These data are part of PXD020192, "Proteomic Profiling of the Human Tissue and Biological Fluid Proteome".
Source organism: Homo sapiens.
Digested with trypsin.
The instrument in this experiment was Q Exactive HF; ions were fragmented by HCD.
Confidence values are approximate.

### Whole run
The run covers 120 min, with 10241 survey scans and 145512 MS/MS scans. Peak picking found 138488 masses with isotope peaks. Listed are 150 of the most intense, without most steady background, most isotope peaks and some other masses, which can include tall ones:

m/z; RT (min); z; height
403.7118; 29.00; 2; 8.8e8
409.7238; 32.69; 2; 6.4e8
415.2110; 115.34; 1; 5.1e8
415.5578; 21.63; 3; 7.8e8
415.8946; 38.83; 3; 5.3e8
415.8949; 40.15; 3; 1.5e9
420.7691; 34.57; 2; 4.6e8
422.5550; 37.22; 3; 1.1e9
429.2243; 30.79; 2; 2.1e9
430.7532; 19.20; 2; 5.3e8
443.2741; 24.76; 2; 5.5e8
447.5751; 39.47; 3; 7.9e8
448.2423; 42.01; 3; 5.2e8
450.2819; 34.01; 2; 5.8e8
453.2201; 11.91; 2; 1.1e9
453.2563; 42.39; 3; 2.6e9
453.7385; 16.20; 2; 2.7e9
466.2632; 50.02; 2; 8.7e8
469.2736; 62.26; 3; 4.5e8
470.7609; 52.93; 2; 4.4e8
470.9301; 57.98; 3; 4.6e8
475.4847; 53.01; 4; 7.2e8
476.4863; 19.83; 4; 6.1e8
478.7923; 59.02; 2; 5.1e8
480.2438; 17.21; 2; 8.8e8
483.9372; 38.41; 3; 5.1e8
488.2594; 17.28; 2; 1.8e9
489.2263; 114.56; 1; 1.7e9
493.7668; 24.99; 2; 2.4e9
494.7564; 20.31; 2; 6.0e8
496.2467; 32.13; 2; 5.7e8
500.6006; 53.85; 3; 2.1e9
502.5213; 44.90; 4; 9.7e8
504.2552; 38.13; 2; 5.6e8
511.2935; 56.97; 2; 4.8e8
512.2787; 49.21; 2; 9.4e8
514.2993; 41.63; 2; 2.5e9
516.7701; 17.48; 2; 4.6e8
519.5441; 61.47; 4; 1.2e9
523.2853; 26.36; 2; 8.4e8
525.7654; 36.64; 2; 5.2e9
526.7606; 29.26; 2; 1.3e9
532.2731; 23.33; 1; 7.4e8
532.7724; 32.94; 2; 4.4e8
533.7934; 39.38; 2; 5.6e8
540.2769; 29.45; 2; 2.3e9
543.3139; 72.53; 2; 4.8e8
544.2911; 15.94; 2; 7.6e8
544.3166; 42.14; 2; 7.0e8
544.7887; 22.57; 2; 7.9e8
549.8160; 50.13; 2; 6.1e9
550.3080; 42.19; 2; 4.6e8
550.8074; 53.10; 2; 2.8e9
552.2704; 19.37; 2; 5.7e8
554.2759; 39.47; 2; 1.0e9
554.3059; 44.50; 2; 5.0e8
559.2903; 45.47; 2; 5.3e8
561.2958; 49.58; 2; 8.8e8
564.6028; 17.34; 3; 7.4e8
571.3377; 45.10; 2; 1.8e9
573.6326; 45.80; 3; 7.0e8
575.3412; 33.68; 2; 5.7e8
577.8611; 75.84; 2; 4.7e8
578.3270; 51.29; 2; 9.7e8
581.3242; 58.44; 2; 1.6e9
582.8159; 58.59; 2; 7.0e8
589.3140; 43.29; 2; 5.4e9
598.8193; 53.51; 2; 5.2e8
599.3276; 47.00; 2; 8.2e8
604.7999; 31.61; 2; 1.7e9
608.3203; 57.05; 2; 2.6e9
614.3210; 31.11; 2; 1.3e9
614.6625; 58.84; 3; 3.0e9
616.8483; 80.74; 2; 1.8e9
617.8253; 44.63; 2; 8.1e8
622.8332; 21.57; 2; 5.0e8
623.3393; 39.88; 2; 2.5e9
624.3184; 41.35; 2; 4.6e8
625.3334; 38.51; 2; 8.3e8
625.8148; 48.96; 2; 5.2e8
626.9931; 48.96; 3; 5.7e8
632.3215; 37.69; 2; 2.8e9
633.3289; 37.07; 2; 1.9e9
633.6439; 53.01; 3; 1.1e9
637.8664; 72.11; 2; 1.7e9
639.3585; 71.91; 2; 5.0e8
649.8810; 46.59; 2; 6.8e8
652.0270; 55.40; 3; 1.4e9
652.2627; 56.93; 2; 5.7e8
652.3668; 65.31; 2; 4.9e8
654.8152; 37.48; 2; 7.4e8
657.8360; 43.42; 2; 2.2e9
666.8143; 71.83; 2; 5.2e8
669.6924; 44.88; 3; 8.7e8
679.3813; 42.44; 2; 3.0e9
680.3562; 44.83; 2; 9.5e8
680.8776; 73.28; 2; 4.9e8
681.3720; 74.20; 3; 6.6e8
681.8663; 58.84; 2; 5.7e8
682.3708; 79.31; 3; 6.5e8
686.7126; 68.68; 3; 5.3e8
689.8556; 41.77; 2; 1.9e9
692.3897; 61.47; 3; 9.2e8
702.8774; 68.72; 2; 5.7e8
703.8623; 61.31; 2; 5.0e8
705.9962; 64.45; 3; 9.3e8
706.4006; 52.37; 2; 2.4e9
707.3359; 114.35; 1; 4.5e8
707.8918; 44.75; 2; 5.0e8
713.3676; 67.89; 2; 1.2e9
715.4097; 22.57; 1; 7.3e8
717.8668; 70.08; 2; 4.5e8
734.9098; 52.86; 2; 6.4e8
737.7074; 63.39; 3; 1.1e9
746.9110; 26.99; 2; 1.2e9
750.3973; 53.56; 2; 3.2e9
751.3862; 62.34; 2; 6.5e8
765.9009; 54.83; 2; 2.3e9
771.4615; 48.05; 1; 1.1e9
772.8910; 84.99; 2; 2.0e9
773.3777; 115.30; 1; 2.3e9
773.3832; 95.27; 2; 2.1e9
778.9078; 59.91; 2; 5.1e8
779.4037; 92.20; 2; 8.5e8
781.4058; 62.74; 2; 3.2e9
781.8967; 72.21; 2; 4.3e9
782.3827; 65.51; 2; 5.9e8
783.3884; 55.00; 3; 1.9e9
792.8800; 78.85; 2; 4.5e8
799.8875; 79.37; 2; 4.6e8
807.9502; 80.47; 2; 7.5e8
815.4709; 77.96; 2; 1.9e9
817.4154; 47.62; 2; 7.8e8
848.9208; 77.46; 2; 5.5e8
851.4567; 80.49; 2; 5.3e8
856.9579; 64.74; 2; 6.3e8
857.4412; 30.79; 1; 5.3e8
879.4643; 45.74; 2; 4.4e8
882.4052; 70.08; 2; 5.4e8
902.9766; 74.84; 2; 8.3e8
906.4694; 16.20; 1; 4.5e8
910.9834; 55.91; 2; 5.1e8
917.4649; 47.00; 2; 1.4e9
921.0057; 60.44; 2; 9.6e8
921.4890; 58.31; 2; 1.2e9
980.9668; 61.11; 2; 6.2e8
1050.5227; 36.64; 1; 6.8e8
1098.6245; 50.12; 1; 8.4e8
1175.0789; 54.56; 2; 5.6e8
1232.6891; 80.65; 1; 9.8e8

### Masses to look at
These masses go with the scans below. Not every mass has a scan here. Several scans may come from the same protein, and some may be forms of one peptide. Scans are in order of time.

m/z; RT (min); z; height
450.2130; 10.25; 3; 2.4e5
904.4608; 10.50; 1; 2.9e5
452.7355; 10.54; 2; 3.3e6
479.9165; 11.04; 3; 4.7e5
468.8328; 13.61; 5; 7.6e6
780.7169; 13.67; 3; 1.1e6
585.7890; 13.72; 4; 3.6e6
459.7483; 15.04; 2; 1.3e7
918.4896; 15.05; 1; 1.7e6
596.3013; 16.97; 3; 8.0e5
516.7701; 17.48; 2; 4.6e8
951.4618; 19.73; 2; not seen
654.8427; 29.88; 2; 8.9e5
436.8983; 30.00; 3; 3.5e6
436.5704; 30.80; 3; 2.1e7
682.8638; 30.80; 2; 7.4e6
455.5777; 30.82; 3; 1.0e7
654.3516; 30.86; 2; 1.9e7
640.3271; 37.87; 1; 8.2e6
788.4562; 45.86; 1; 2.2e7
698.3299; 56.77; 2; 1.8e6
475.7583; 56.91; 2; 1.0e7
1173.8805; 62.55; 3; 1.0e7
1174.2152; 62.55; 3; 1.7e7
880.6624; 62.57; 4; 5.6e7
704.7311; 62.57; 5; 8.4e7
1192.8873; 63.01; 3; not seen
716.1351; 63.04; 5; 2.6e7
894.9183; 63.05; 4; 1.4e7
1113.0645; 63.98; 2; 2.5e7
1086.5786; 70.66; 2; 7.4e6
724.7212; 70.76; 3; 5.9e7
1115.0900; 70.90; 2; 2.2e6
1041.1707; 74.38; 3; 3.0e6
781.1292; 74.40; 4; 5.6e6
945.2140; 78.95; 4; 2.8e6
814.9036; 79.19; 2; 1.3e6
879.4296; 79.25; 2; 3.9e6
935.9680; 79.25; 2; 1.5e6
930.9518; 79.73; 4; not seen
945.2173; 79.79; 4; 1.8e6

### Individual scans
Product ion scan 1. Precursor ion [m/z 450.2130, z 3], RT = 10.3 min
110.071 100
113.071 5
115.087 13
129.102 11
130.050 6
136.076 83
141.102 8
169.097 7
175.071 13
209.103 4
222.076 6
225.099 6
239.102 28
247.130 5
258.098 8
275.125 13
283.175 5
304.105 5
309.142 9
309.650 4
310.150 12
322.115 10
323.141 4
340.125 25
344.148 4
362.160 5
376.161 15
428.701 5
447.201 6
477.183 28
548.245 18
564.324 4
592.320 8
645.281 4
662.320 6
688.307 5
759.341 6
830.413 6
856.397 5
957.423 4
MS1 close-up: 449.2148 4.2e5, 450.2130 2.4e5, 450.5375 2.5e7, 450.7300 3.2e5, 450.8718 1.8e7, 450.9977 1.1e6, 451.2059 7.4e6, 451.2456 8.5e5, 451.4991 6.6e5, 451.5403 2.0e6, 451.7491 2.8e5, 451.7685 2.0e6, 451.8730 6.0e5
Top hit: DSHHPARTAHYG
Estimated confidence: highly likely
Source protein: Myelin basic protein (MBP, P02686)
Interpreted peaks: y2 +YG = 239.102, y3 +H = 376.161, y4 +A = 447.201, y5 +T = 548.245, b3 +DSH = 340.125, b4 +H = 477.183, b6++ +PA = 323.141, b3-H2O = 322.115, a2 = 175.071, PA-CO internal = 141.102, PA internal = 169.097, AH internal = 209.103, SH internal = 225.099, HH-CO internal = 247.130, HH internal = 275.125, TAH internal = 310.150, SHH-H2O internal = 344.148, SHH internal = 362.160, immonium H = 110.071, immonium Y = 136.076

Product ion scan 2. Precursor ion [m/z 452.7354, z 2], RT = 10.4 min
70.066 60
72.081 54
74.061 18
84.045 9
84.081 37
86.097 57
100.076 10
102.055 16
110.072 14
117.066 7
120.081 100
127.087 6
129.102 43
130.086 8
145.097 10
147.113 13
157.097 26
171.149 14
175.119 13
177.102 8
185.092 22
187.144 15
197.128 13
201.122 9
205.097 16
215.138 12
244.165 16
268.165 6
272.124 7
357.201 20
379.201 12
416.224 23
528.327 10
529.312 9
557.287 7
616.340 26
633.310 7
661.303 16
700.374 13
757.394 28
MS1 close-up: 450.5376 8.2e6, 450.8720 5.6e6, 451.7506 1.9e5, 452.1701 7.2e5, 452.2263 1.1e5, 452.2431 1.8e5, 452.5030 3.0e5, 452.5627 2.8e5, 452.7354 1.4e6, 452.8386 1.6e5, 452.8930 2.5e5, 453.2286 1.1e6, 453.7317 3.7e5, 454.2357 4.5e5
Top hit: FGGDRGAPK
Estimated confidence: almost certain
Source protein: Myelin basic protein (MBP, P02686)
Interpreted peaks: y1 +K = 147.113, y2 +P = 244.165, y5 +RGA = 528.327, y7 +GD = 700.374, y8 +G = 757.394, y8++ = 379.201, b2 +FG = 205.097, b7 = 661.303, y1-H2O = 129.102, y1-NH3 = 130.086, a2 = 177.102, a7 = 633.310, immonium P = 70.066, immonium K-NH3 = 84.081, immonium F = 120.081

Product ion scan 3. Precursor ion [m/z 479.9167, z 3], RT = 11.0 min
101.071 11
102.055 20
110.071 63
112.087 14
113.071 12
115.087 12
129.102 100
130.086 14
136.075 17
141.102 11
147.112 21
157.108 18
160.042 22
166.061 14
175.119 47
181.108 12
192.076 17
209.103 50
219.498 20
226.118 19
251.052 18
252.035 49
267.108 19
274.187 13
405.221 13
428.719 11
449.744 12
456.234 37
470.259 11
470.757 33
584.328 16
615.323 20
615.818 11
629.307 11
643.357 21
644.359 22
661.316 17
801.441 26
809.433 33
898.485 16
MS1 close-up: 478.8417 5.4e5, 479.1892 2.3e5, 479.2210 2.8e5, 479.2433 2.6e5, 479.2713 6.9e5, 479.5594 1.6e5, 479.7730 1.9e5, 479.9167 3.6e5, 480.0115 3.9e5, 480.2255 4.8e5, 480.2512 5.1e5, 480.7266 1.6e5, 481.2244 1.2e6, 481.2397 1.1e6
Top hit: AHYGSLPQKSHGR
Estimated confidence: highly likely
Source protein: Myelin basic protein (MBP, P02686)
Interpreted peaks: y1 +R = 175.119, y4 +SHG = 456.234, y5 +K = 584.328, y7 +PQ = 809.433, y7++ = 405.221, y11++ = 615.323, b2 +AH = 209.103, b6 = 629.307, y1-H2O = 157.108, a2 = 181.108, immonium Q = 101.071, immonium H = 110.071, immonium R-NH3 = 112.087, immonium Y = 136.075

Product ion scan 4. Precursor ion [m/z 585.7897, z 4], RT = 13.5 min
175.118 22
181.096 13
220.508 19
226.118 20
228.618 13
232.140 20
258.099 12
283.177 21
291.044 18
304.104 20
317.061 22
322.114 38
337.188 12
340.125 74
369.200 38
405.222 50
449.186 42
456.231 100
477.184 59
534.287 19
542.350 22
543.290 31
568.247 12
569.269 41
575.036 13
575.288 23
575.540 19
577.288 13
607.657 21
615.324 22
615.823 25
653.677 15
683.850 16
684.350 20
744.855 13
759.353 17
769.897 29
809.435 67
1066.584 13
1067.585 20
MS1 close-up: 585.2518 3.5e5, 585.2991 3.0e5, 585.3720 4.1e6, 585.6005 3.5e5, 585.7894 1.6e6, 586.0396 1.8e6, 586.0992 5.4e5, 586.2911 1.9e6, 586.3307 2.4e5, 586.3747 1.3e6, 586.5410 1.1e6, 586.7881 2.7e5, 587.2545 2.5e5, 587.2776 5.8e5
Top hit: DSHHPARTAHYGSLPQKSHGR picked at isotope +1
Estimated confidence: almost certain
Source protein: Myelin basic protein (MBP, P02686)
Interpreted peaks: y1 +R = 175.118, y2 +G = 232.140, y3 +H = 369.200, y4 +S = 456.231, y4++ = 228.618, y7 +PQK = 809.435, y7++ = 405.222, y9+++ +SL = 337.188, y10 +G = 1066.584, y11++ +Y = 615.324, y12++ +H = 683.850, y14++ +TA = 769.897, b3 +DSH = 340.125, b4 +H = 477.184, b3-H2O = 322.114, a4 = 449.186, PQ internal = 226.118, y11++ 13C = 615.823, y12++ 13C = 684.350, y10 13C = 1067.585

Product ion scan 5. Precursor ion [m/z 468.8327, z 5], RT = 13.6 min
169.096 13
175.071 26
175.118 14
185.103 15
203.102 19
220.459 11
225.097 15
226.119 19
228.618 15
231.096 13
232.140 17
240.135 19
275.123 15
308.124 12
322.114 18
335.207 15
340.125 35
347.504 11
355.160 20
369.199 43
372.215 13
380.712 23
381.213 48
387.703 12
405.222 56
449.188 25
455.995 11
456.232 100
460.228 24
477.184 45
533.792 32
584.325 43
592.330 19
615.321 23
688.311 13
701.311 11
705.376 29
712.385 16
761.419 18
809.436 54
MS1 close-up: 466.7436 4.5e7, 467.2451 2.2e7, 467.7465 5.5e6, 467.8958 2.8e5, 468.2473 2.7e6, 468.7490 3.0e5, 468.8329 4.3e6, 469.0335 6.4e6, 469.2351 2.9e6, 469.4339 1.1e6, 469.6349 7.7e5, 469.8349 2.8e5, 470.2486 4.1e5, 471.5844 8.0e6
Against scan 3, the neutral mass is about 902.40 Da heavier. Shared peaks include that scan's y1, y4, y5, y7, y7++ and y11++.
Top hit: DSHHPAR(cit)TAHYGSLPQKSHGR
Estimated confidence: more likely than not
Could also be: DSHHPARTAHYGSLPQKSHGR picked at isotope +1, less likely
Source protein: Myelin basic protein (MBP, P02686)
Interpreted peaks under the best match: y1 +R = 175.118, y2 +G = 232.140, y3 +H = 369.199, y3++ = 185.103, y4 +S = 456.232, y4++ = 228.618, y5 +K = 584.325, y6 +Q = 712.385, y7 +P = 809.436, y7++ = 405.222, y10++ +GSL = 533.792, y11++ +Y = 615.321, b3 +DSH = 340.125, b4 +H = 477.184, b3-H2O = 322.114, a2 = 175.071, a4 = 449.188, PA internal = 169.096, SH internal = 225.097, PQ internal = 226.119, HH internal = 275.123, YGS internal = 308.124

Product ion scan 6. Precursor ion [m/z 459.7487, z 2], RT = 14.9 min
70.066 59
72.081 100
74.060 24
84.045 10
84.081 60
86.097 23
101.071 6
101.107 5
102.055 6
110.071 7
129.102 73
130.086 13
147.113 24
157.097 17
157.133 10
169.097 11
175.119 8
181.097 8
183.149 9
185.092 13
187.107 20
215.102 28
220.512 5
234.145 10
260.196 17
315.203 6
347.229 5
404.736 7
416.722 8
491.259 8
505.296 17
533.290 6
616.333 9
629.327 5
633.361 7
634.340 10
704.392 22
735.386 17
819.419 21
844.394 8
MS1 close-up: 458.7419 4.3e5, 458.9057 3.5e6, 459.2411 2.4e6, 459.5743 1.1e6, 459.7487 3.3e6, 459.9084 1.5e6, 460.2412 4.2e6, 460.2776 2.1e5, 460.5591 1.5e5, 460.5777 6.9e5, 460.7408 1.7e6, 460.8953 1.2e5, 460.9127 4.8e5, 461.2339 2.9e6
Top hit: VDAQGTLSK
Estimated confidence: almost certain
Source protein: Myelin basic protein (MBP, P02686)
Interpreted peaks: y1 +K = 147.113, y2 +S = 234.145, y3 +L = 347.229, y5 +GT = 505.296, y6 +Q = 633.361, y7 +A = 704.392, y8 +D = 819.419, b2 +VD = 215.102, y1-H2O = 129.102, y1-NH3 = 130.086, y6-NH3 = 616.333, a2 = 187.107, immonium V = 72.081, immonium T = 74.060, immonium Q-NH3 = 84.045, immonium K-NH3 = 84.081, immonium L/I = 86.097, immonium Q = 101.071, immonium K = 101.107

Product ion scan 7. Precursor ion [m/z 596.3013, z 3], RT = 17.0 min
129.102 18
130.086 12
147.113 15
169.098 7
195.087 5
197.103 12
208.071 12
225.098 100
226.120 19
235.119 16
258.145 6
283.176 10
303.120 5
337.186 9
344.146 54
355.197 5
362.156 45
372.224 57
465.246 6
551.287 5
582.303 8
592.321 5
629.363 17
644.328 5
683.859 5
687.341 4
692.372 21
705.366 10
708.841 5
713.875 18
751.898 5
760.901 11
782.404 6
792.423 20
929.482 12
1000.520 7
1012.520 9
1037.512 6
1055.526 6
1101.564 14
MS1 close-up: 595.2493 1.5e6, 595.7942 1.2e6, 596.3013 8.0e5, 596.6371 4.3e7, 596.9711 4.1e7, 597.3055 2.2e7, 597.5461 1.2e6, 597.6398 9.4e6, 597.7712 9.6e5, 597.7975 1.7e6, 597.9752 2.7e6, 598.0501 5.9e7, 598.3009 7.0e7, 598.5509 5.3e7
Top hit: SHHPARTAHYGSLPQK
Estimated confidence: highly likely
Source protein: Myelin basic protein (MBP, P02686)
Interpreted peaks: y1 +K = 147.113, y3 +PQ = 372.224, y6 +GSL = 629.363, y7 +Y = 792.423, y8 +H = 929.482, y8++ = 465.246, y9 +A = 1000.520, y10 +T = 1101.564, y10++ = 551.287, b2 +SH = 225.098, b3 +H = 362.156, y1-H2O = 129.102, y1-NH3 = 130.086, y2-NH3 = 258.145, y3-NH3 = 355.197, b3-H2O = 344.146, a2 = 197.103, PA internal = 169.098, PQ internal = 226.120, HP internal = 235.119

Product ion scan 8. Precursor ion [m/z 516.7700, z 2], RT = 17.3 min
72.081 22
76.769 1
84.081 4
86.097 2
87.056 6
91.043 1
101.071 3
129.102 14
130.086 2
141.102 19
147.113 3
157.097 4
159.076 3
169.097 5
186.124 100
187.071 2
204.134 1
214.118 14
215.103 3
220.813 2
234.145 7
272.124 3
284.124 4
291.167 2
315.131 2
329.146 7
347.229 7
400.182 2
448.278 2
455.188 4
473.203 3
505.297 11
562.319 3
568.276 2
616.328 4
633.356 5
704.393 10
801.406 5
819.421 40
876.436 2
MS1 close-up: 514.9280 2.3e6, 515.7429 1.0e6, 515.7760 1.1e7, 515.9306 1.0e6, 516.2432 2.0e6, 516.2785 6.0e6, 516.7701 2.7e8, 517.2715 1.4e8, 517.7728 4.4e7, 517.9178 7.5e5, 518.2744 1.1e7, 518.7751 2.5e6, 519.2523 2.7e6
Compared with scan 6, this peptide measures about 114.04 Da heavier. Recurring here: scan 6's y1, y2, y3, y5, y6, y7 and y8. Moved by the same mass: that scan's b2 to 329.146 (b3 here).
Top hit: (cam)-GVDAQGTLSK
Estimated confidence: about even
Source protein: Myelin basic protein (MBP, P02686), if the peptide is right
Interpreted peaks: y1 +K = 147.113, y2 +S = 234.145, y3 +L = 347.229, y4 +T = 448.278, y5 +G = 505.297, y6 +Q = 633.356, y7 +A = 704.393, y8 +D = 819.421, b2 +(cam)-GV = 214.118, b3 +D = 329.146, b4 +A = 400.182, y1-H2O = 129.102, y1-NH3 = 130.086, y6-NH3 = 616.328, y8-H2O = 801.406, a1 = 87.056, a2 = 186.124, GT internal = 159.076, DA internal = 187.071, VD internal = 215.103, DAQ internal = 315.131, immonium V = 72.081, immonium K-NH3 = 84.081, immonium L/I = 86.097, immonium Q = 101.071

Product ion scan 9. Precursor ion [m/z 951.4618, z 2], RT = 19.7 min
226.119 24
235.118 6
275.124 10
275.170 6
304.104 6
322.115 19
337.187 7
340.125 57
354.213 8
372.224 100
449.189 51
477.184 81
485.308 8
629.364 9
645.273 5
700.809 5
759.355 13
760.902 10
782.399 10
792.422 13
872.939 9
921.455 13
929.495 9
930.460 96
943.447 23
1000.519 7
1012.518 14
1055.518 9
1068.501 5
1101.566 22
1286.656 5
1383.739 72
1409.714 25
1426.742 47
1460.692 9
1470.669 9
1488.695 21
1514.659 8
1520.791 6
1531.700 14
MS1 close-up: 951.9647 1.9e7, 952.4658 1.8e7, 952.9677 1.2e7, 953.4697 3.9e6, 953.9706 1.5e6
Compared with scan 7, the neutral mass is about 115.03 Da heavier. Recurring here: scan 7's y3, y6, y7, y9 and y10. Shifted by that mass: scan 7's b2 to 340.125 (b3 here), b3 to 477.184 (b4 here).
Top hit: DSHHPARTAHYGSLPQK
Estimated confidence: highly likely
Source protein: Myelin basic protein (MBP, P02686)
Interpreted peaks: y2 +QK = 275.170, y3 +P = 372.224, y4 +L = 485.308, y6 +GS = 629.364, y7 +Y = 792.422, y9 +AH = 1000.519, y10 +T = 1101.566, b3 +DSH = 340.125, b4 +H = 477.184, b6 +PA = 645.273, y3-H2O = 354.213, b3-H2O = 322.115, b13-NH3++ = 700.809, a4 = 449.189

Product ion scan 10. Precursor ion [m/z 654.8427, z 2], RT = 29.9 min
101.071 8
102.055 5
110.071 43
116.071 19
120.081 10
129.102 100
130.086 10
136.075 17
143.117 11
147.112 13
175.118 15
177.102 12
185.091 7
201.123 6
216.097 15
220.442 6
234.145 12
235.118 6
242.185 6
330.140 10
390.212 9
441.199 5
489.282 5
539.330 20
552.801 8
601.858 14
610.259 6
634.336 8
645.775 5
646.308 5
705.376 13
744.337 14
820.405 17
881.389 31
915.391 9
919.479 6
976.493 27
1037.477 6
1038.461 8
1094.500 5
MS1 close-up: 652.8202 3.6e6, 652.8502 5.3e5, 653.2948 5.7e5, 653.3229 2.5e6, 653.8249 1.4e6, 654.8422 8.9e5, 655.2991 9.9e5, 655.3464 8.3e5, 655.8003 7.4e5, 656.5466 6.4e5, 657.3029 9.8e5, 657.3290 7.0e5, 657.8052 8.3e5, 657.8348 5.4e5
Top hit: GFKGVDAQ(deam)GTLSK
Estimated confidence: highly likely
Source protein: Myelin basic protein (MBP, P02686)
Interpreted peaks: y1 +K = 147.112, y2 +S = 234.145, y6 = 634.336, y7 +A = 705.376, y8 +D = 820.405, y9 +V = 919.479, y10 +G = 976.493, y11++ +K = 552.801, b4 = 390.212, b5 +V = 489.282, y1-H2O = 129.102, y1-NH3 = 130.086, a2 = 177.102, immonium F = 120.081

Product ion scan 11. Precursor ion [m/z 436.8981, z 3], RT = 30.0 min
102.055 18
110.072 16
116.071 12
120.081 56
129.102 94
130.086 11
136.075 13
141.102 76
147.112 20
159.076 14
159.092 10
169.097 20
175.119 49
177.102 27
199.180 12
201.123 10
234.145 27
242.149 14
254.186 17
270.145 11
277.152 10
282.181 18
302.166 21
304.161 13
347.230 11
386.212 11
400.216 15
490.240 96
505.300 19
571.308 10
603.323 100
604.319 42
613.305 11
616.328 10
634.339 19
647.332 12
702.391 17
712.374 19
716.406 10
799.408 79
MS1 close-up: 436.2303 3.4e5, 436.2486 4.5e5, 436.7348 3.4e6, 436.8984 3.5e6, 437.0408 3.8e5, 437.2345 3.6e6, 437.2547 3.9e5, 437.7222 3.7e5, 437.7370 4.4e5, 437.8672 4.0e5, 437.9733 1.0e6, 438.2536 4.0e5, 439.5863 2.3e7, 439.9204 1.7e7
The same neutral mass as scan 10, in a different charge state and at about the same time. The peaks in common include scan 10's y1, y2 and y6.
Top hit: GFKGVDAQ(deam)GTLSK
Estimated confidence: almost certain
Source protein: Myelin basic protein (MBP, P02686)
Interpreted peaks: y1 +K = 147.112, y2 +S = 234.145, y3 +L = 347.230, y5 +GT = 505.300, y6 +Q(deam) = 634.339, b6 = 604.319, y1-H2O = 129.102, y1-NH3 = 130.086, y6-H2O = 616.328, a2 = 177.102, immonium F = 120.081

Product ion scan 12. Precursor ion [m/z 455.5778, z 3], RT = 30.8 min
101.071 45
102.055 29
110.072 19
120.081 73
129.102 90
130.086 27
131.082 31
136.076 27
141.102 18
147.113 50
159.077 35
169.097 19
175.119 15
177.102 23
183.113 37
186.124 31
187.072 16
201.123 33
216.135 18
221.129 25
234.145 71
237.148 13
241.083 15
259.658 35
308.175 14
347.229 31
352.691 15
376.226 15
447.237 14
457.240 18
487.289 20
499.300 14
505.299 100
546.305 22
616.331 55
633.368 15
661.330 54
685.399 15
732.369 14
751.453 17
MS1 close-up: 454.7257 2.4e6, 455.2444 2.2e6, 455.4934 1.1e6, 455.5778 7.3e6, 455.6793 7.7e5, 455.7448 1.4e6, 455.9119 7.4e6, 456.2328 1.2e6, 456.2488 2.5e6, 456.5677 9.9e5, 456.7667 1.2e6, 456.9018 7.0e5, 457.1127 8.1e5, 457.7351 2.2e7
Relative to scan 11, this peptide measures about 56.04 Da heavier. Shared peaks include scan 11's y1, y2, y3 and y5.
Top hit: (cam)-GFKGVDAQGTLSK
Estimated confidence: more likely than not
Source protein: Myelin basic protein (MBP, P02686), if the peptide is right
Interpreted peaks: y1 +K = 147.113, y2 +S = 234.145, y3 +L = 347.229, y5 +GT = 505.299, b4 = 447.237, b5 +V = 546.305, b6 +D = 661.330, b7 +A = 732.369, y1-H2O = 129.102, y1-NH3 = 130.086, y2-H2O = 216.135, y5-H2O = 487.289, y6-NH3 = 616.331, y6-H2O++ = 308.175, GT-CO internal = 131.082, GT internal = 159.077, LS-H2O internal = 183.113, KG internal = 186.124, DA internal = 187.072, LS internal = 201.123, immonium Q = 101.071, immonium F = 120.081

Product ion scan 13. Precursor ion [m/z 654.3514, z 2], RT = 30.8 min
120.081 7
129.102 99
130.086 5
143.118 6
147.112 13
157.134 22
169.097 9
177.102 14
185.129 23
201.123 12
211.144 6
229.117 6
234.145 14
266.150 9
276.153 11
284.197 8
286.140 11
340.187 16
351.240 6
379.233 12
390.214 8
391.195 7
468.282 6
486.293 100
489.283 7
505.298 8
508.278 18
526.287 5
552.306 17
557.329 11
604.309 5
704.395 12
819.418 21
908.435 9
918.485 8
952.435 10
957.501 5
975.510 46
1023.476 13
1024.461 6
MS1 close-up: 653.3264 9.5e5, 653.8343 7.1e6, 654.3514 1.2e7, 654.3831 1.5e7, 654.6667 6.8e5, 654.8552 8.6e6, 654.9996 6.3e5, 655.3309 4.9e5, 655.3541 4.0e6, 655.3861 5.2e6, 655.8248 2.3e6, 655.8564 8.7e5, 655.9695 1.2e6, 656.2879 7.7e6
Against scan 10, this peptide measures about 0.98 Da lighter. Recurring here: that scan's b4, b5, y1 and y2. Moved by the same mass, divided by the ion's charge: scan 10's y7 to 704.395, y8 to 819.418, y9 to 918.485, y10 to 975.510, y11++ to 552.306.
Top hit: GFKGVDAQGTLSK
Estimated confidence: almost certain
Source protein: Myelin basic protein (MBP, P02686)
Interpreted peaks: y1 +K = 147.112, y2 +S = 234.145, y5 +GTL = 505.298, y7 +AQ = 704.395, y8 +D = 819.418, y9 +V = 918.485, y10 +G = 975.510, y11++ +K = 552.306, b4 = 390.214, b5 +V = 489.283, b6 +D = 604.309, y1-H2O = 129.102, y1-NH3 = 130.086, y10-H2O = 957.501, a2 = 177.102, VDA internal = 286.140, immonium F = 120.081

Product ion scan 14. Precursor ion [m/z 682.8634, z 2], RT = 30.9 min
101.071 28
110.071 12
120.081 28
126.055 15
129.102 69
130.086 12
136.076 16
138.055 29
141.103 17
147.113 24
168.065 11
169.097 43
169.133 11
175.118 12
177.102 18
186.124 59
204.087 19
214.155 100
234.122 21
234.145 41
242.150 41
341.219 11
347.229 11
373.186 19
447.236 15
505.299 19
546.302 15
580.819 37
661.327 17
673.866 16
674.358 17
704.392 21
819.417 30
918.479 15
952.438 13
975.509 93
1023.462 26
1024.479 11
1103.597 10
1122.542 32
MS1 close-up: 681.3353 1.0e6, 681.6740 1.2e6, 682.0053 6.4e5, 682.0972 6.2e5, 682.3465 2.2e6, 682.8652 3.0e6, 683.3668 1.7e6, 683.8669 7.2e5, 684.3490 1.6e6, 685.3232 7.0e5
Compared with scan 13, this peptide measures about 57.02 Da heavier. The peaks in common include scan 13's y1, y2, y5, y7, y8, y9 and y10. Shifted by that mass: scan 13's b4 to 447.236, b5 to 546.302, b6 to 661.327.
Top hit: (cam)-GFKGVDAQGTLSK
Estimated confidence: more likely than not
Could also be: GFK(cam)GVDAQGTLSK, less likely
Source protein: Myelin basic protein (MBP, P02686), if the peptide is right
Interpreted peaks under the best match: y1 +K = 147.113, y2 +S = 234.145, y3 +L = 347.229, y5 +GT = 505.299, y7 +AQ = 704.392, y8 +D = 819.417, y9 +V = 918.479, y10 +G = 975.509, y11 +K = 1103.597, b4 = 447.236, b5 +V = 546.302, b6 +D = 661.327, y1-H2O = 129.102, y1-NH3 = 130.086, b3-NH3 = 373.186, a2 = 234.122, prec-H2O++ = 673.866, prec-NH3++ = 674.358, KG internal = 186.124, immonium Q = 101.071, immonium F = 120.081

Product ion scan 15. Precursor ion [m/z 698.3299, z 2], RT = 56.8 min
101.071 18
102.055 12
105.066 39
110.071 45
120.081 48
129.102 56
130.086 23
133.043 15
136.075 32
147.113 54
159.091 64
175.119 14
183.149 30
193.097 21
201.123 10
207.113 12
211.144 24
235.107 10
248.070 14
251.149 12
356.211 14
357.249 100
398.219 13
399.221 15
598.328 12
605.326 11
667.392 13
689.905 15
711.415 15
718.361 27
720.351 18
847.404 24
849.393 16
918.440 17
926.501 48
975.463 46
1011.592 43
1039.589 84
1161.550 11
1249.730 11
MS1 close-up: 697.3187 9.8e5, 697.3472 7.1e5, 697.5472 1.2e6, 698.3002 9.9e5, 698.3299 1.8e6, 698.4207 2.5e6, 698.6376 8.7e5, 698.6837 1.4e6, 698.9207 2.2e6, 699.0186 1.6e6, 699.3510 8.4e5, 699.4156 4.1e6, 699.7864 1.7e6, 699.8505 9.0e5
Top hit: FSWGAEGQRPGFG
Estimated confidence: highly likely
Source protein: Myelin basic protein (MBP, P02686)
Interpreted peaks: y7 = 718.361, y8 +E = 847.404, y9 +A = 918.440, y10 +G = 975.463, y11 +W = 1161.550, b2 +FS = 235.107, a2 = 207.113, immonium Q = 101.071, immonium E = 102.055, immonium F = 120.081, immonium W = 159.091

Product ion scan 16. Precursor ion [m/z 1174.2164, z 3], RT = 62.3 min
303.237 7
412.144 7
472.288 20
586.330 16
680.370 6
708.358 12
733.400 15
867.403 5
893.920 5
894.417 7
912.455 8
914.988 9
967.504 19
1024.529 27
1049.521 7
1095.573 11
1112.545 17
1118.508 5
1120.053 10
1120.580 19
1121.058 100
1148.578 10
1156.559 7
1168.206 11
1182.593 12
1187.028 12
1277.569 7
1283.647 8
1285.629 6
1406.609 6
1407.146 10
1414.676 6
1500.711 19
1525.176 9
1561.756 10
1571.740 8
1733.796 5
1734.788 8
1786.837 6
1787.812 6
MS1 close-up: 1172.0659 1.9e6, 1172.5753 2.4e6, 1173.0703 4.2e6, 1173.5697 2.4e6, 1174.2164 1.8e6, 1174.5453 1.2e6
Top hit: GLTEGLHGFHVHEFGDNTAGC(cam)TSAGPHFNPLSR picked at isotope +1
Estimated confidence: about even
Could also be: GLTEGLHGFHVHEFGDN(deam)TAGC(cam)TSAGPHFNPLSR, about even
Source protein: Superoxide dismutase [Cu-Zn] (SOD1, P00441)
Interpreted peaks under the best match: y4 = 472.288, y5 +N = 586.330, y6 +F = 733.400, y8 +PH = 967.504, y9 +G = 1024.529, y10 +A = 1095.573, y11 +S = 1182.593, y12 +T = 1283.647, y14 +GC(cam) = 1500.711, y15 +A = 1571.740, y17 +NT = 1786.837, y17++ = 893.920, y26++ = 1406.609, b7 = 708.358, b9 +GF = 912.455, b10 +H = 1049.521, b11 +V = 1148.578, b12 +H = 1285.629, b13 +E = 1414.676, b14 +F = 1561.756, b16 +GD = 1733.796, b16++ = 867.403, a7 = 680.370, a11 = 1120.580, prec-NH3+++ = 1168.206, y17++ 13C = 894.417, b16 13C = 1734.788

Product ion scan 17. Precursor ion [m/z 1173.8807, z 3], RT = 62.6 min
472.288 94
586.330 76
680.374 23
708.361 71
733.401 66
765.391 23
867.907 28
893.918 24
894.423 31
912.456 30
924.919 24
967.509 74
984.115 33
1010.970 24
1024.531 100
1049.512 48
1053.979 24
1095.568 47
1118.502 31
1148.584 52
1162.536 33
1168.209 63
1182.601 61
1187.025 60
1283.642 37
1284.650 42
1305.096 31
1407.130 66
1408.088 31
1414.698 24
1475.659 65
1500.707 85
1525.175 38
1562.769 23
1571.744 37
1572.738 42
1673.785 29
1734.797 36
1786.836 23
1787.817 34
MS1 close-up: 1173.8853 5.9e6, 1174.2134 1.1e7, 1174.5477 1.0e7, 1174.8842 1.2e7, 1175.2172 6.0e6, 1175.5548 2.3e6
Top hit: GLTEGLHGFHVHEFGDNTAGC(cam)TSAGPHFNPLSR
Estimated confidence: almost certain
Source protein: Superoxide dismutase [Cu-Zn] (SOD1, P00441)
Interpreted peaks: y4 = 472.288, y5 +N = 586.330, y6 +F = 733.401, y8 +PH = 967.509, y9 +G = 1024.531, y10 +A = 1095.568, y11 +S = 1182.601, y12 +T = 1283.642, y14 +GC(cam) = 1500.707, y15 +A = 1571.744, y17 +NT = 1786.836, y17++ = 893.918, b7 = 708.361, b8 +G = 765.391, b9 +F = 912.456, b10 +H = 1049.512, b11 +V = 1148.584, b13 +HE = 1414.698, a7 = 680.374, prec-NH3+++ = 1168.209, y17++ 13C = 894.423, y12 13C = 1284.650, y15 13C = 1572.738

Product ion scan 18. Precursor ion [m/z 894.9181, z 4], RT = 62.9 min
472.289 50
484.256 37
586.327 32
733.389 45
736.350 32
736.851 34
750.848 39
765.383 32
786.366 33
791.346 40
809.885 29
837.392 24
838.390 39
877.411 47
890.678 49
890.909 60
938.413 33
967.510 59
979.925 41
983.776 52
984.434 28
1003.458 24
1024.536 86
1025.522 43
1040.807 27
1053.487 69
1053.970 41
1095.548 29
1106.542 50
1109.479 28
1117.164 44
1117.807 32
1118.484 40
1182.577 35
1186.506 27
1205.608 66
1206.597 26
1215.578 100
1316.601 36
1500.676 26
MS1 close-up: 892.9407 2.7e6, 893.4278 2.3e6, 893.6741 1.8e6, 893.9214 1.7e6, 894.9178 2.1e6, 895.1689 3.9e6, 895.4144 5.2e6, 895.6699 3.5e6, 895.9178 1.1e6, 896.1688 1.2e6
Top hit: (cam)-GLTEGLHGFHVHEFGDNTAGC(cam)TSAGPHFNPLSR
Estimated confidence: less likely
Could also be: GLTEGLH(cam)GFHVHEFGDNTAGC(cam)TSAGPHFNPLSR, less likely; GLTEGLHGFH(cam)VHEFGDNTAGC(cam)TSAGPHFNPLSR, less likely
Source protein: Superoxide dismutase [Cu-Zn] (SOD1, P00441), if the peptide is right
Interpreted peaks under the best match: y4 = 472.289, y5 +N = 586.327, y6 +F = 733.389, y8 +PH = 967.510, y8++ = 484.256, y9 +G = 1024.536, y10 +A = 1095.548, y11 +S = 1182.577, y14 +GC(cam)T = 1500.676, y14++ = 750.848, y15++ +A = 786.366, y19++ = 979.925, y20++ +F = 1053.487, y22++ +HE = 1186.506, y22+++ = 791.346, y27+++ = 983.776, y31+++ = 1117.164, b7 = 765.383, b10 +GFH = 1106.542, b11 +V = 1205.608, b13++ +HE = 736.350, b14++ +F = 809.885, b15++ +G = 838.390, b18++ +DNT = 1003.458, y21-NH3++ = 1109.479, prec-NH3++++ = 890.678, b13++ 13C = 736.851

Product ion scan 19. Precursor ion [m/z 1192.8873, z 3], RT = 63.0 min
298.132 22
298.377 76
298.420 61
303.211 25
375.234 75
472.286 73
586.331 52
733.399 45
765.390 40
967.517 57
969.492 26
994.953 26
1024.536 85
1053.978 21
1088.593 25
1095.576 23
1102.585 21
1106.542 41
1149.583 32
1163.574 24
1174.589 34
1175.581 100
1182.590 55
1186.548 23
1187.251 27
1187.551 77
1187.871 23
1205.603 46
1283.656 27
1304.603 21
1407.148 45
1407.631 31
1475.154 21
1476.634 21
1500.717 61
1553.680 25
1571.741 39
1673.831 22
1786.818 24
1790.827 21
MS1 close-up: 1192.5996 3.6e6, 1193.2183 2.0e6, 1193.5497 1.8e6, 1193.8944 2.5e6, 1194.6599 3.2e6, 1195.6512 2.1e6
Top hit: (cam)-GLTEGLHGFHVHEFGDNTAGC(cam)TSAGPHFNPLSR
Estimated confidence: about even
Could also be: GLTEGLH(cam)GFHVHEFGDNTAGC(cam)TSAGPHFNPLSR, less likely
Source protein: Superoxide dismutase [Cu-Zn] (SOD1, P00441), if the peptide is right
Interpreted peaks under the best match: y3 +LSR = 375.234, y4 +P = 472.286, y5 +N = 586.331, y6 +F = 733.399, y8 +PH = 967.517, y9 +G = 1024.536, y10 +A = 1095.576, y11 +S = 1182.590, y12 +T = 1283.656, y14 +GC(cam) = 1500.717, y15 +A = 1571.741, y17 +NT = 1786.818, y22++ = 1186.548, y24++ +HV = 1304.603, y27++ +HGF = 1475.154, b7 = 765.390, b9 +GF = 969.492, b10 +H = 1106.542, b11 +V = 1205.603, b16 = 1790.827, b18-NH3++ = 994.953

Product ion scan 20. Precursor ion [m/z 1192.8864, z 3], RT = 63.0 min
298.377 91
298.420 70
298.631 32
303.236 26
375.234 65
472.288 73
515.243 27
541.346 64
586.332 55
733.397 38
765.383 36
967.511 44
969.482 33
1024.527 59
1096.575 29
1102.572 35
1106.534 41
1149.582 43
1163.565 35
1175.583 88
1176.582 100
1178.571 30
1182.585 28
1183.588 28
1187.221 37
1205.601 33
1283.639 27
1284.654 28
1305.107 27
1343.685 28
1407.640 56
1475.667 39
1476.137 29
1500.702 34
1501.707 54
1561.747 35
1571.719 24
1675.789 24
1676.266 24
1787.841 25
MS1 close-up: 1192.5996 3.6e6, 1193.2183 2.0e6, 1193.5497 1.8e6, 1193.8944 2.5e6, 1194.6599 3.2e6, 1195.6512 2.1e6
Compared with scan 17, the neutral mass is about 57.02 Da heavier. The peaks in common include that scan's y5, y6, y8, y9, y11, y12, y14 and y15. Shifted by that mass: that scan's b7 to 765.383, b9 to 969.482, b10 to 1106.534, b11 to 1205.601.
Top hit: (cam)-GLTEGLHGFHVHEFGDNTAGC(cam)TSAGPHFNPLSR
Estimated confidence: more likely than not
Source protein: Superoxide dismutase [Cu-Zn] (SOD1, P00441), if the peptide is right
Interpreted peaks: y3 +LSR = 375.234, y4 +P = 472.288, y5 +N = 586.332, y6 +F = 733.397, y8 +PH = 967.511, y9 +G = 1024.527, y11 +SA = 1182.585, y12 +T = 1283.639, y14 +GC(cam) = 1500.702, y15 +A = 1571.719, b5 = 515.243, b7 +LH = 765.383, b9 +GF = 969.482, b10 +H = 1106.534, b11 +V = 1205.601, b15 = 1675.789, prec-NH3+++ = 1187.221, y11 13C = 1183.588, y12 13C = 1284.654, y14 13C = 1501.707

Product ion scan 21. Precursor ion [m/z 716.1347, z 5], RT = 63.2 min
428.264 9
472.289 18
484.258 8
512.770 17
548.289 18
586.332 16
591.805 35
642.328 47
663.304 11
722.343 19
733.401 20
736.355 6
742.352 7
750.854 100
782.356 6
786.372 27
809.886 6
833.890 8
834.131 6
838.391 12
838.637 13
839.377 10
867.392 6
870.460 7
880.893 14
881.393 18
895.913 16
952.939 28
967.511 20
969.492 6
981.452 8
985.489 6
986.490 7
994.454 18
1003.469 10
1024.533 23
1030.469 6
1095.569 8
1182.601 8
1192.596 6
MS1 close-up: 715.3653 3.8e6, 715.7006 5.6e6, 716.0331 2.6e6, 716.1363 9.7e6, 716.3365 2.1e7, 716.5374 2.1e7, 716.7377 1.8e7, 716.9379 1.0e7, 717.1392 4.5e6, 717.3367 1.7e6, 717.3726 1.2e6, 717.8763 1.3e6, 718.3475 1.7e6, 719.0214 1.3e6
Against scan 17, this peptide measures about 57.02 Da heavier. The peaks in common include that scan's y4, y5, y6, y8, y9, y10 and y11.
Top hit: (cam)-GLTEGLHGFHVHEFGDNTAGC(cam)TSAGPHFNPLSR
Estimated confidence: about even
Could also be: GLTEGLH(cam)GFHVHEFGDNTAGC(cam)TSAGPHFNPLSR, less likely
Source protein: Superoxide dismutase [Cu-Zn] (SOD1, P00441), if the peptide is right
Interpreted peaks under the best match: y4 = 472.289, y5 +N = 586.332, y6 +F = 733.401, y7 +H = 870.460, y8 +P = 967.511, y8++ = 484.258, y9 +G = 1024.533, y9++ = 512.770, y10 +A = 1095.569, y10++ = 548.289, y11 +S = 1182.601, y11++ = 591.805, y12++ +T = 642.328, y13++ +C(cam) = 722.343, y14++ +G = 750.854, y15++ +A = 786.372, b13++ = 736.355, b14++ +F = 809.886, b16++ +GD = 895.913, b17++ +N = 952.939, b18++ +T = 1003.469, b18-H2O++ = 994.454, b19-NH3++ = 1030.469

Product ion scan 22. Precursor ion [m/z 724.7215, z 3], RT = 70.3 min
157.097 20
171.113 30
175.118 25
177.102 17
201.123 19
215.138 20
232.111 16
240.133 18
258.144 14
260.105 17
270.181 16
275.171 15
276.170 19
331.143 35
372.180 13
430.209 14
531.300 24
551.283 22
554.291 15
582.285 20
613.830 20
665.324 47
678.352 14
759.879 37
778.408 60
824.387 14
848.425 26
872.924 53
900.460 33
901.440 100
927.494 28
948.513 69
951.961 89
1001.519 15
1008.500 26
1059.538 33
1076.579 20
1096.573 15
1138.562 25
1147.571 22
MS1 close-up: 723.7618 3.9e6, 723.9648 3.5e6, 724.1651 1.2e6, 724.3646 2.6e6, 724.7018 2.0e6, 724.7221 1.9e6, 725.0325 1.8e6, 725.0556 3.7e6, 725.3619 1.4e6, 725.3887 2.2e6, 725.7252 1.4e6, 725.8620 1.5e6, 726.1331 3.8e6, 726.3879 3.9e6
Top hit: AVC(cam)VLKGDGPVQGIINFEQK
Estimated confidence: almost certain
Source protein: Superoxide dismutase [Cu-Zn] (SOD1, P00441)
Interpreted peaks: y2 +QK = 275.171, y4 +FE = 551.283, y5 +N = 665.324, y6 +I = 778.408, y8 +GI = 948.513, y9 +Q = 1076.579, y18++ = 1001.519, b2 +AV = 171.113, b3 +C(cam) = 331.143, b4 +V = 430.209, b9 = 900.460, b11 +PV = 1096.573, y2-NH3 = 258.144, y9-NH3 = 1059.538

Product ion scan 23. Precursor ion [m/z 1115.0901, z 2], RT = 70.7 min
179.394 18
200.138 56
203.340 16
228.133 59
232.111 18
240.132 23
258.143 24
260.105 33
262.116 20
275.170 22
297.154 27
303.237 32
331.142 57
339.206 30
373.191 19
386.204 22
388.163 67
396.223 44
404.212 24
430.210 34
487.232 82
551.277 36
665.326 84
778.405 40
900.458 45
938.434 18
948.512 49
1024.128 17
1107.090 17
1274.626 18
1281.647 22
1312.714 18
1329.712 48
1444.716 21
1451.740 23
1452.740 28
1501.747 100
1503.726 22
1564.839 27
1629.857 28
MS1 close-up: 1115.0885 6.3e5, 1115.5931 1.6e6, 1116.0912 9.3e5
Relative to scan 22, the neutral mass is about 57.02 Da heavier. Recurring here: scan 22's y2, y4, y5, y6 and y8. Shifted by that mass: scan 22's b2 to 228.133, b3 to 388.163, b4 to 487.232.
Top hit: (cam)-AVC(cam)VLKGDGPVQGIINFEQK
Estimated confidence: more likely than not
Source protein: Superoxide dismutase [Cu-Zn] (SOD1, P00441), if the peptide is right
Interpreted peaks: y2 +QK = 275.170, y3 +E = 404.212, y4 +F = 551.277, y5 +N = 665.326, y6 +I = 778.405, y8 +GI = 948.512, y12 = 1329.712, y13 +D = 1444.716, y14 +G = 1501.747, y15 +K = 1629.857, b2 +(cam)-AV = 228.133, b3 +C(cam) = 388.163, b4 +V = 487.232, b8 = 900.458, b12 = 1281.647, b14 +GI = 1451.740, b15 +I = 1564.839, y2-NH3 = 258.143, y3-H2O = 386.204, a2 = 200.138, VC(cam)-CO internal = 232.111, VC(cam) internal = 260.105, NF internal = 262.116, C(cam)VL internal = 373.191, b14 13C = 1452.740

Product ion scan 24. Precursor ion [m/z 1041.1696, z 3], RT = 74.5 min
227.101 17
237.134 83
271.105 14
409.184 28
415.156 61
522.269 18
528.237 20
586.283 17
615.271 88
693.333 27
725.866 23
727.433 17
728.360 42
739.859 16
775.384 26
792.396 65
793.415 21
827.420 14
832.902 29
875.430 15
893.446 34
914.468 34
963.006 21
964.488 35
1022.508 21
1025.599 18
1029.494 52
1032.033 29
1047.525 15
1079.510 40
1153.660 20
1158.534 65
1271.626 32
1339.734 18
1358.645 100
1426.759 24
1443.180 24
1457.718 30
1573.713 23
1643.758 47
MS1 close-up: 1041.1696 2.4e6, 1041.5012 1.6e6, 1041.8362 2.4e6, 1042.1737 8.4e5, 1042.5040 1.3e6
Top hit: HVGDLGNVTADKDGVADVSIEDSVISLSGDH
Estimated confidence: almost certain
Source protein: Superoxide dismutase [Cu-Zn] (SOD1, P00441)
Interpreted peaks: y2 +DH = 271.105, y4 +SG = 415.156, y5 +L = 528.237, y6 +S = 615.271, y7 +I = 728.360, y8 +V = 827.420, y9 +S = 914.468, y10 +D = 1029.494, y11 +E = 1158.534, y12 +I = 1271.626, y13 +S = 1358.645, y14 +V = 1457.718, y16 +AD = 1643.758, y29++ = 1443.180, b2 +HV = 237.134, b4 +GD = 409.184, b5 +L = 522.269, b7 +GN = 693.333, b8 +V = 792.396, b9 +T = 893.446, b10 +A = 964.488, b11 +D = 1079.510, b15++ = 739.859, b16++ +A = 775.384, b17++ +D = 832.902, b9-H2O = 875.430

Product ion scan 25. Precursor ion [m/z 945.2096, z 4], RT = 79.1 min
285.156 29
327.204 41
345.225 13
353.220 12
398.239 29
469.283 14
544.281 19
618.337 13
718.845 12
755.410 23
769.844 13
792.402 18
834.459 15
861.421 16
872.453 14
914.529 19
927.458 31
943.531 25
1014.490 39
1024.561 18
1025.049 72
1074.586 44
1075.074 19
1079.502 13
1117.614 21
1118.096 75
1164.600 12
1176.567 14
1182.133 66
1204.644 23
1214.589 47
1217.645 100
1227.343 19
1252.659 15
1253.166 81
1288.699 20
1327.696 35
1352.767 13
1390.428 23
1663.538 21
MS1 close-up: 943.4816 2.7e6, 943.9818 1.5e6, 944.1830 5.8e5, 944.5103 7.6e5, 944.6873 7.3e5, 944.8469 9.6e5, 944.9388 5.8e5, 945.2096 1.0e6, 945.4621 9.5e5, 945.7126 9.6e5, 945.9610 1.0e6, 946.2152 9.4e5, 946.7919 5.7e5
Top hit: HVGDLGNVTADK(cam)DGVADVSIEDSVISLSGDHC(cam)IIGR
Estimated confidence: less likely
Could also be: HVGDLGNVTADKD(cam)GVADVSIEDSVISLSGDHC(cam)IIGR, less likely
Source protein: Superoxide dismutase [Cu-Zn] (SOD1, P00441), if the peptide is right
Interpreted peaks under the best match: y3 +IGR = 345.225, y5 +C(cam)I = 618.337, y6 +H = 755.410, y8 +GD = 927.458, y9 +S = 1014.490, y11 +SL = 1214.589, y12 +I = 1327.696, b8 = 792.402, b11 +TAD = 1079.502, b14++ +K(cam)DG = 718.845, b17++ +VAD = 861.421, b23++ = 1176.567, LGN internal = 285.156

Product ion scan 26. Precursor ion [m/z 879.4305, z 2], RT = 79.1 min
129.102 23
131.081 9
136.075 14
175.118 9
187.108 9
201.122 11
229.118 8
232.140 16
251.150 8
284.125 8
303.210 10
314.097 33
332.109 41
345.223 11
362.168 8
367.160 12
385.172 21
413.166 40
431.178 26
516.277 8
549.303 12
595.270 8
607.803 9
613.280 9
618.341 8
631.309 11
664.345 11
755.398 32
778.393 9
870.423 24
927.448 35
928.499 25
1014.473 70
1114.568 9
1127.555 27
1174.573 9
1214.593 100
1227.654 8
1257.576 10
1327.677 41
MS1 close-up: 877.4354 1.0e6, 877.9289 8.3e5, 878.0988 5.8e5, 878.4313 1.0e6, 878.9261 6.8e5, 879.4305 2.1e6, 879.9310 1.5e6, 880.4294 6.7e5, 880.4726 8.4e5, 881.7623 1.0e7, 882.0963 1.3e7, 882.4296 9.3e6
Top hit: EDSVISLSGDHC(cam)IIGR
Estimated confidence: almost certain
Source protein: Superoxide dismutase [Cu-Zn] (SOD1, P00441)
Interpreted peaks: y1 +R = 175.118, y2 +G = 232.140, y3 +I = 345.223, y5 +C(cam)I = 618.341, y6 +H = 755.398, y7 +D = 870.423, y8 +G = 927.448, y9 +S = 1014.473, y10 +L = 1127.555, y11 +S = 1214.593, y11++ = 607.803, y12 +I = 1327.677, y12++ = 664.345, b3 +EDS = 332.109, b4 +V = 431.178, b3-H2O = 314.097, b4-H2O = 413.166, b6-H2O = 613.280, SV internal = 187.108, IS internal = 201.122

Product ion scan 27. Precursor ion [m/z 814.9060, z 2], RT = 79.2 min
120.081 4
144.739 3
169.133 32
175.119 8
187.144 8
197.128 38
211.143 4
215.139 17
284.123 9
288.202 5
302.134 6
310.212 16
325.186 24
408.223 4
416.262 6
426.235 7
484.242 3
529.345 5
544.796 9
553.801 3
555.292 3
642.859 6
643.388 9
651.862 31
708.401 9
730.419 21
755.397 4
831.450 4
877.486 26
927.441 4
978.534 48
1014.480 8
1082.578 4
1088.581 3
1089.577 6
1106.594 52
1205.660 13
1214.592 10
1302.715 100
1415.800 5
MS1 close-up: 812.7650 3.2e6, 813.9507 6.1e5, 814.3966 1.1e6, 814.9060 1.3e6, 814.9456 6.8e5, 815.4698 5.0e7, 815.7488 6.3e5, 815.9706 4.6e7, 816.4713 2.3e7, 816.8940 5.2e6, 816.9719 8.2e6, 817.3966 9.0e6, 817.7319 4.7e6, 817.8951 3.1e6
Against scan 26, the neutral mass is about 129.05 Da lighter. Shared peaks include that scan's y1, y6, y8, y9 and y11. Shifted by that mass: that scan's b4 to 302.134 (b3 here).
Top hit: DSVISLSGDHC(cam)IIGR
Estimated confidence: highly likely
Source protein: Superoxide dismutase [Cu-Zn] (SOD1, P00441)
Interpreted peaks: y1 +R = 175.119, y6 = 755.397, y8 +GD = 927.441, y9 +S = 1014.480, y11 +SL = 1214.592, b3 +DSV = 302.134, b3-H2O = 284.123, b5-H2O = 484.242

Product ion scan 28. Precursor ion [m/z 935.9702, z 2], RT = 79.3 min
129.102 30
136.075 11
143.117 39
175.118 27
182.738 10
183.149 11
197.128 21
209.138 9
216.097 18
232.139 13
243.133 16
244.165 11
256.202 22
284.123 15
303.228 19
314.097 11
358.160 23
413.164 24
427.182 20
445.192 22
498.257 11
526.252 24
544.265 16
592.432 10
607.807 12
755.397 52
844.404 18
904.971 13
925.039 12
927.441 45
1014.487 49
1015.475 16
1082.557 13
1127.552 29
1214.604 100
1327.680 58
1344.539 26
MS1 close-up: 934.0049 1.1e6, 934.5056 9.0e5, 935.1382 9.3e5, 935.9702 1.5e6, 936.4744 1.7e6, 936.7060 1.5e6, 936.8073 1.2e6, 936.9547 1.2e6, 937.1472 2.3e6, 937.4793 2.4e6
Against scan 26, the neutral mass is about 113.08 Da heavier. The two peak together, so the shorter may have broken off the longer in the ion source. Shared peaks include scan 26's y2, y6, y8, y9, y10, y11, y11++ and y12. Shifted by that mass: scan 26's b3 to 445.192 (b4 here), b4 to 544.265 (b5 here).
Top hit: IEDSVISLSGDHC(cam)IIGR
Estimated confidence: almost certain
Source protein: Superoxide dismutase [Cu-Zn] (SOD1, P00441)
Interpreted peaks: y1 +R = 175.118, y2 +G = 232.139, y6 = 755.397, y8 +GD = 927.441, y9 +S = 1014.487, y10 +L = 1127.552, y11 +S = 1214.604, y11++ = 607.807, y12 +I = 1327.680, b2 +IE = 243.133, b3 +D = 358.160, b4 +S = 445.192, b5 +V = 544.265, b4-H2O = 427.182, b5-H2O = 526.252

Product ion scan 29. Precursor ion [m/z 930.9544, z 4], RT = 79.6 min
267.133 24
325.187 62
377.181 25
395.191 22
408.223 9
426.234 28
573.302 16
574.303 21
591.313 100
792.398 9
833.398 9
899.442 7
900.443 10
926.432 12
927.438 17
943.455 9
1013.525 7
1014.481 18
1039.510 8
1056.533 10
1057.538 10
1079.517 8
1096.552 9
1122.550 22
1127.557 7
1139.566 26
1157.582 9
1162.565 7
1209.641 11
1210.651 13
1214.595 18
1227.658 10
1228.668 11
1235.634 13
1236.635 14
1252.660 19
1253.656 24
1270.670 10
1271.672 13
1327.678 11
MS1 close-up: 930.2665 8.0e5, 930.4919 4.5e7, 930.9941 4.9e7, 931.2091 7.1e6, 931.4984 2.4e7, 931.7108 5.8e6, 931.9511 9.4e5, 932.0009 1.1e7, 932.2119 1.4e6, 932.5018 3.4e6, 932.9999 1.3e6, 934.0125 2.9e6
Against scan 24, the neutral mass is about 599.30 Da heavier. The peaks in common include that scan's b8 and b11. Moved by the same mass: that scan's y5 to 1127.557 (y10 here), y6 to 1214.595 (y11 here), y7 to 1327.678 (y12 here).
Top hit: HVGDLGNVTADKDGVADVSIEDSVISLSGDHC(cam)IIGR
Estimated confidence: about even
Source protein: Superoxide dismutase [Cu-Zn] (SOD1, P00441), if the peptide is right
Interpreted peaks: y8 = 927.438, y9 +S = 1014.481, y10 +L = 1127.557, y11 +S = 1214.595, y12 +I = 1327.678, y27+++ = 943.455, b8 = 792.398, b11 +TAD = 1079.517, y22-H2O++ = 1162.565

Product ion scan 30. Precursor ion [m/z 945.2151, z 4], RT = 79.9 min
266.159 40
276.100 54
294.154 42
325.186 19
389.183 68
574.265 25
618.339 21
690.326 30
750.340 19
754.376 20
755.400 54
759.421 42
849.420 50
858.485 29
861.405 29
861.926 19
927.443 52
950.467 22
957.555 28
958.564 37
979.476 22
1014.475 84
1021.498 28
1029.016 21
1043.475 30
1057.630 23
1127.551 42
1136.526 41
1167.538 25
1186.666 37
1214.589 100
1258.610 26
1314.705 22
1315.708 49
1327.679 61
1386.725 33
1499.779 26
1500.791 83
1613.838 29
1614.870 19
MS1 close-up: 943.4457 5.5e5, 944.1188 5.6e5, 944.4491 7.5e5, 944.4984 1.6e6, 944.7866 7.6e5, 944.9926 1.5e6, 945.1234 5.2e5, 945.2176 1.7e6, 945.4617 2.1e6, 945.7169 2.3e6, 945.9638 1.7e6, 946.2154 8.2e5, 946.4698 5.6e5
Top hit: H(cam)VGDLGNVTADKDGVADVSIEDSVISLSGDHC(cam)IIGR
Estimated confidence: less likely
Source protein: Superoxide dismutase [Cu-Zn] (SOD1, P00441), if the peptide is right
Interpreted peaks: y5 = 618.339, y6 +H = 755.400, y8 +GD = 927.443, y9 +S = 1014.475, y10 +L = 1127.551, y11 +S = 1214.589, y12 +I = 1327.679, y18++ = 979.476, y19++ +V = 1029.016, b2 +H(cam)V = 294.154, b7 = 750.340, b8 +V = 849.420, b9 +T = 950.467, b10 +A = 1021.498, b11 +D = 1136.526, b13++ +KD = 690.326, b17++ = 861.405, b23-H2O++ = 1167.538, a2 = 266.159

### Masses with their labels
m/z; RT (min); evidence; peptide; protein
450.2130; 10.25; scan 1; DSHHPARTAHYG; MBP
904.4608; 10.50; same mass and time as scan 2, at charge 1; FGGDRGAPK; MBP
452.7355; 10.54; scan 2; FGGDRGAPK; MBP
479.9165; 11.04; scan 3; AHYGSLPQKSHGR; MBP
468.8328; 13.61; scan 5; DSHHPAR(cit)TAHYGSLPQKSHGR (uncertain); MBP
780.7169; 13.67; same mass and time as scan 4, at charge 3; DSHHPARTAHYGSLPQKSHGR picked at isotope +1; MBP
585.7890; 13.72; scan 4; DSHHPARTAHYGSLPQKSHGR picked at isotope +1; MBP
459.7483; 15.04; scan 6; VDAQGTLSK; MBP
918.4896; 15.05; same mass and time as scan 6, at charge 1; VDAQGTLSK; MBP
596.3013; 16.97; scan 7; SHHPARTAHYGSLPQK; MBP
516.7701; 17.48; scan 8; (cam)-GVDAQGTLSK (uncertain); MBP, if the peptide is right
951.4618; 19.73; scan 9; DSHHPARTAHYGSLPQK; MBP
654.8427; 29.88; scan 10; GFKGVDAQ(deam)GTLSK; MBP
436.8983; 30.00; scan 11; GFKGVDAQ(deam)GTLSK; MBP
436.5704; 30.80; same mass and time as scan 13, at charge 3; GFKGVDAQGTLSK; MBP
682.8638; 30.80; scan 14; (cam)-GFKGVDAQGTLSK (uncertain); MBP, if the peptide is right
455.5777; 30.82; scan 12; (cam)-GFKGVDAQGTLSK (uncertain); MBP, if the peptide is right
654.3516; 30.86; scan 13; GFKGVDAQGTLSK; MBP
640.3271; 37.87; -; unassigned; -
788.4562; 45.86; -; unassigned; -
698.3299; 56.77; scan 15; FSWGAEGQRPGFG; MBP
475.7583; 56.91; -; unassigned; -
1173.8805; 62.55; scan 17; GLTEGLHGFHVHEFGDNTAGC(cam)TSAGPHFNPLSR; SOD1
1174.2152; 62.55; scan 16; GLTEGLHGFHVHEFGDNTAGC(cam)TSAGPHFNPLSR picked at isotope +1 (uncertain); SOD1
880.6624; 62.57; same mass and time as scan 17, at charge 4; GLTEGLHGFHVHEFGDNTAGC(cam)TSAGPHFNPLSR; SOD1
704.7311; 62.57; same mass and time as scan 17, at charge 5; GLTEGLHGFHVHEFGDNTAGC(cam)TSAGPHFNPLSR; SOD1
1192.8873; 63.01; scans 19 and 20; (cam)-GLTEGLHGFHVHEFGDNTAGC(cam)TSAGPHFNPLSR (uncertain); SOD1, if the peptide is right
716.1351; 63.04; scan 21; (cam)-GLTEGLHGFHVHEFGDNTAGC(cam)TSAGPHFNPLSR (uncertain); SOD1, if the peptide is right
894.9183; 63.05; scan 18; (cam)-GLTEGLHGFHVHEFGDNTAGC(cam)TSAGPHFNPLSR (only a guess); SOD1, if the peptide is right
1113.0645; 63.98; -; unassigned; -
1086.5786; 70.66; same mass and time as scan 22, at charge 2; AVC(cam)VLKGDGPVQGIINFEQK; SOD1
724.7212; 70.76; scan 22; AVC(cam)VLKGDGPVQGIINFEQK; SOD1
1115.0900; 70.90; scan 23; (cam)-AVC(cam)VLKGDGPVQGIINFEQK (uncertain); SOD1, if the peptide is right
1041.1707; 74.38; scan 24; HVGDLGNVTADKDGVADVSIEDSVISLSGDH; SOD1
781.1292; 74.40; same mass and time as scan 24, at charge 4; HVGDLGNVTADKDGVADVSIEDSVISLSGDH; SOD1
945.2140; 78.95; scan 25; HVGDLGNVTADK(cam)DGVADVSIEDSVISLSGDHC(cam)IIGR (only a guess); SOD1, if the peptide is right
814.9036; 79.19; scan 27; DSVISLSGDHC(cam)IIGR; SOD1
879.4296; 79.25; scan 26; EDSVISLSGDHC(cam)IIGR; SOD1
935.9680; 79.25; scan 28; IEDSVISLSGDHC(cam)IIGR; SOD1
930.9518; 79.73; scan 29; HVGDLGNVTADKDGVADVSIEDSVISLSGDHC(cam)IIGR (uncertain); SOD1, if the peptide is right
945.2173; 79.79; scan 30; H(cam)VGDLGNVTADKDGVADVSIEDSVISLSGDHC(cam)IIGR (only a guess); SOD1, if the peptide is right

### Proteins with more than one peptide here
- Scans 1, 2, 3, 4, 5, 6, 7, 9, 10, 11, 13 and 15: 9 peptides of Myelin basic protein (MBP, P02686). These scans cover residues 179-187, 193-213, 248-260 and 274-286 of its 304 residues. Scans 8, 12 and 14 may belong here too.
- Scans 16, 17, 22, 24, 26, 27 and 28: 6 peptides of Superoxide dismutase [Cu-Zn] (SOD1, P00441). These scans cover residues 5-24, 38-70 and 81-116 of its 154 residues. Scans 18, 19, 20, 21, 23, 25, 29 and 30 may belong here too.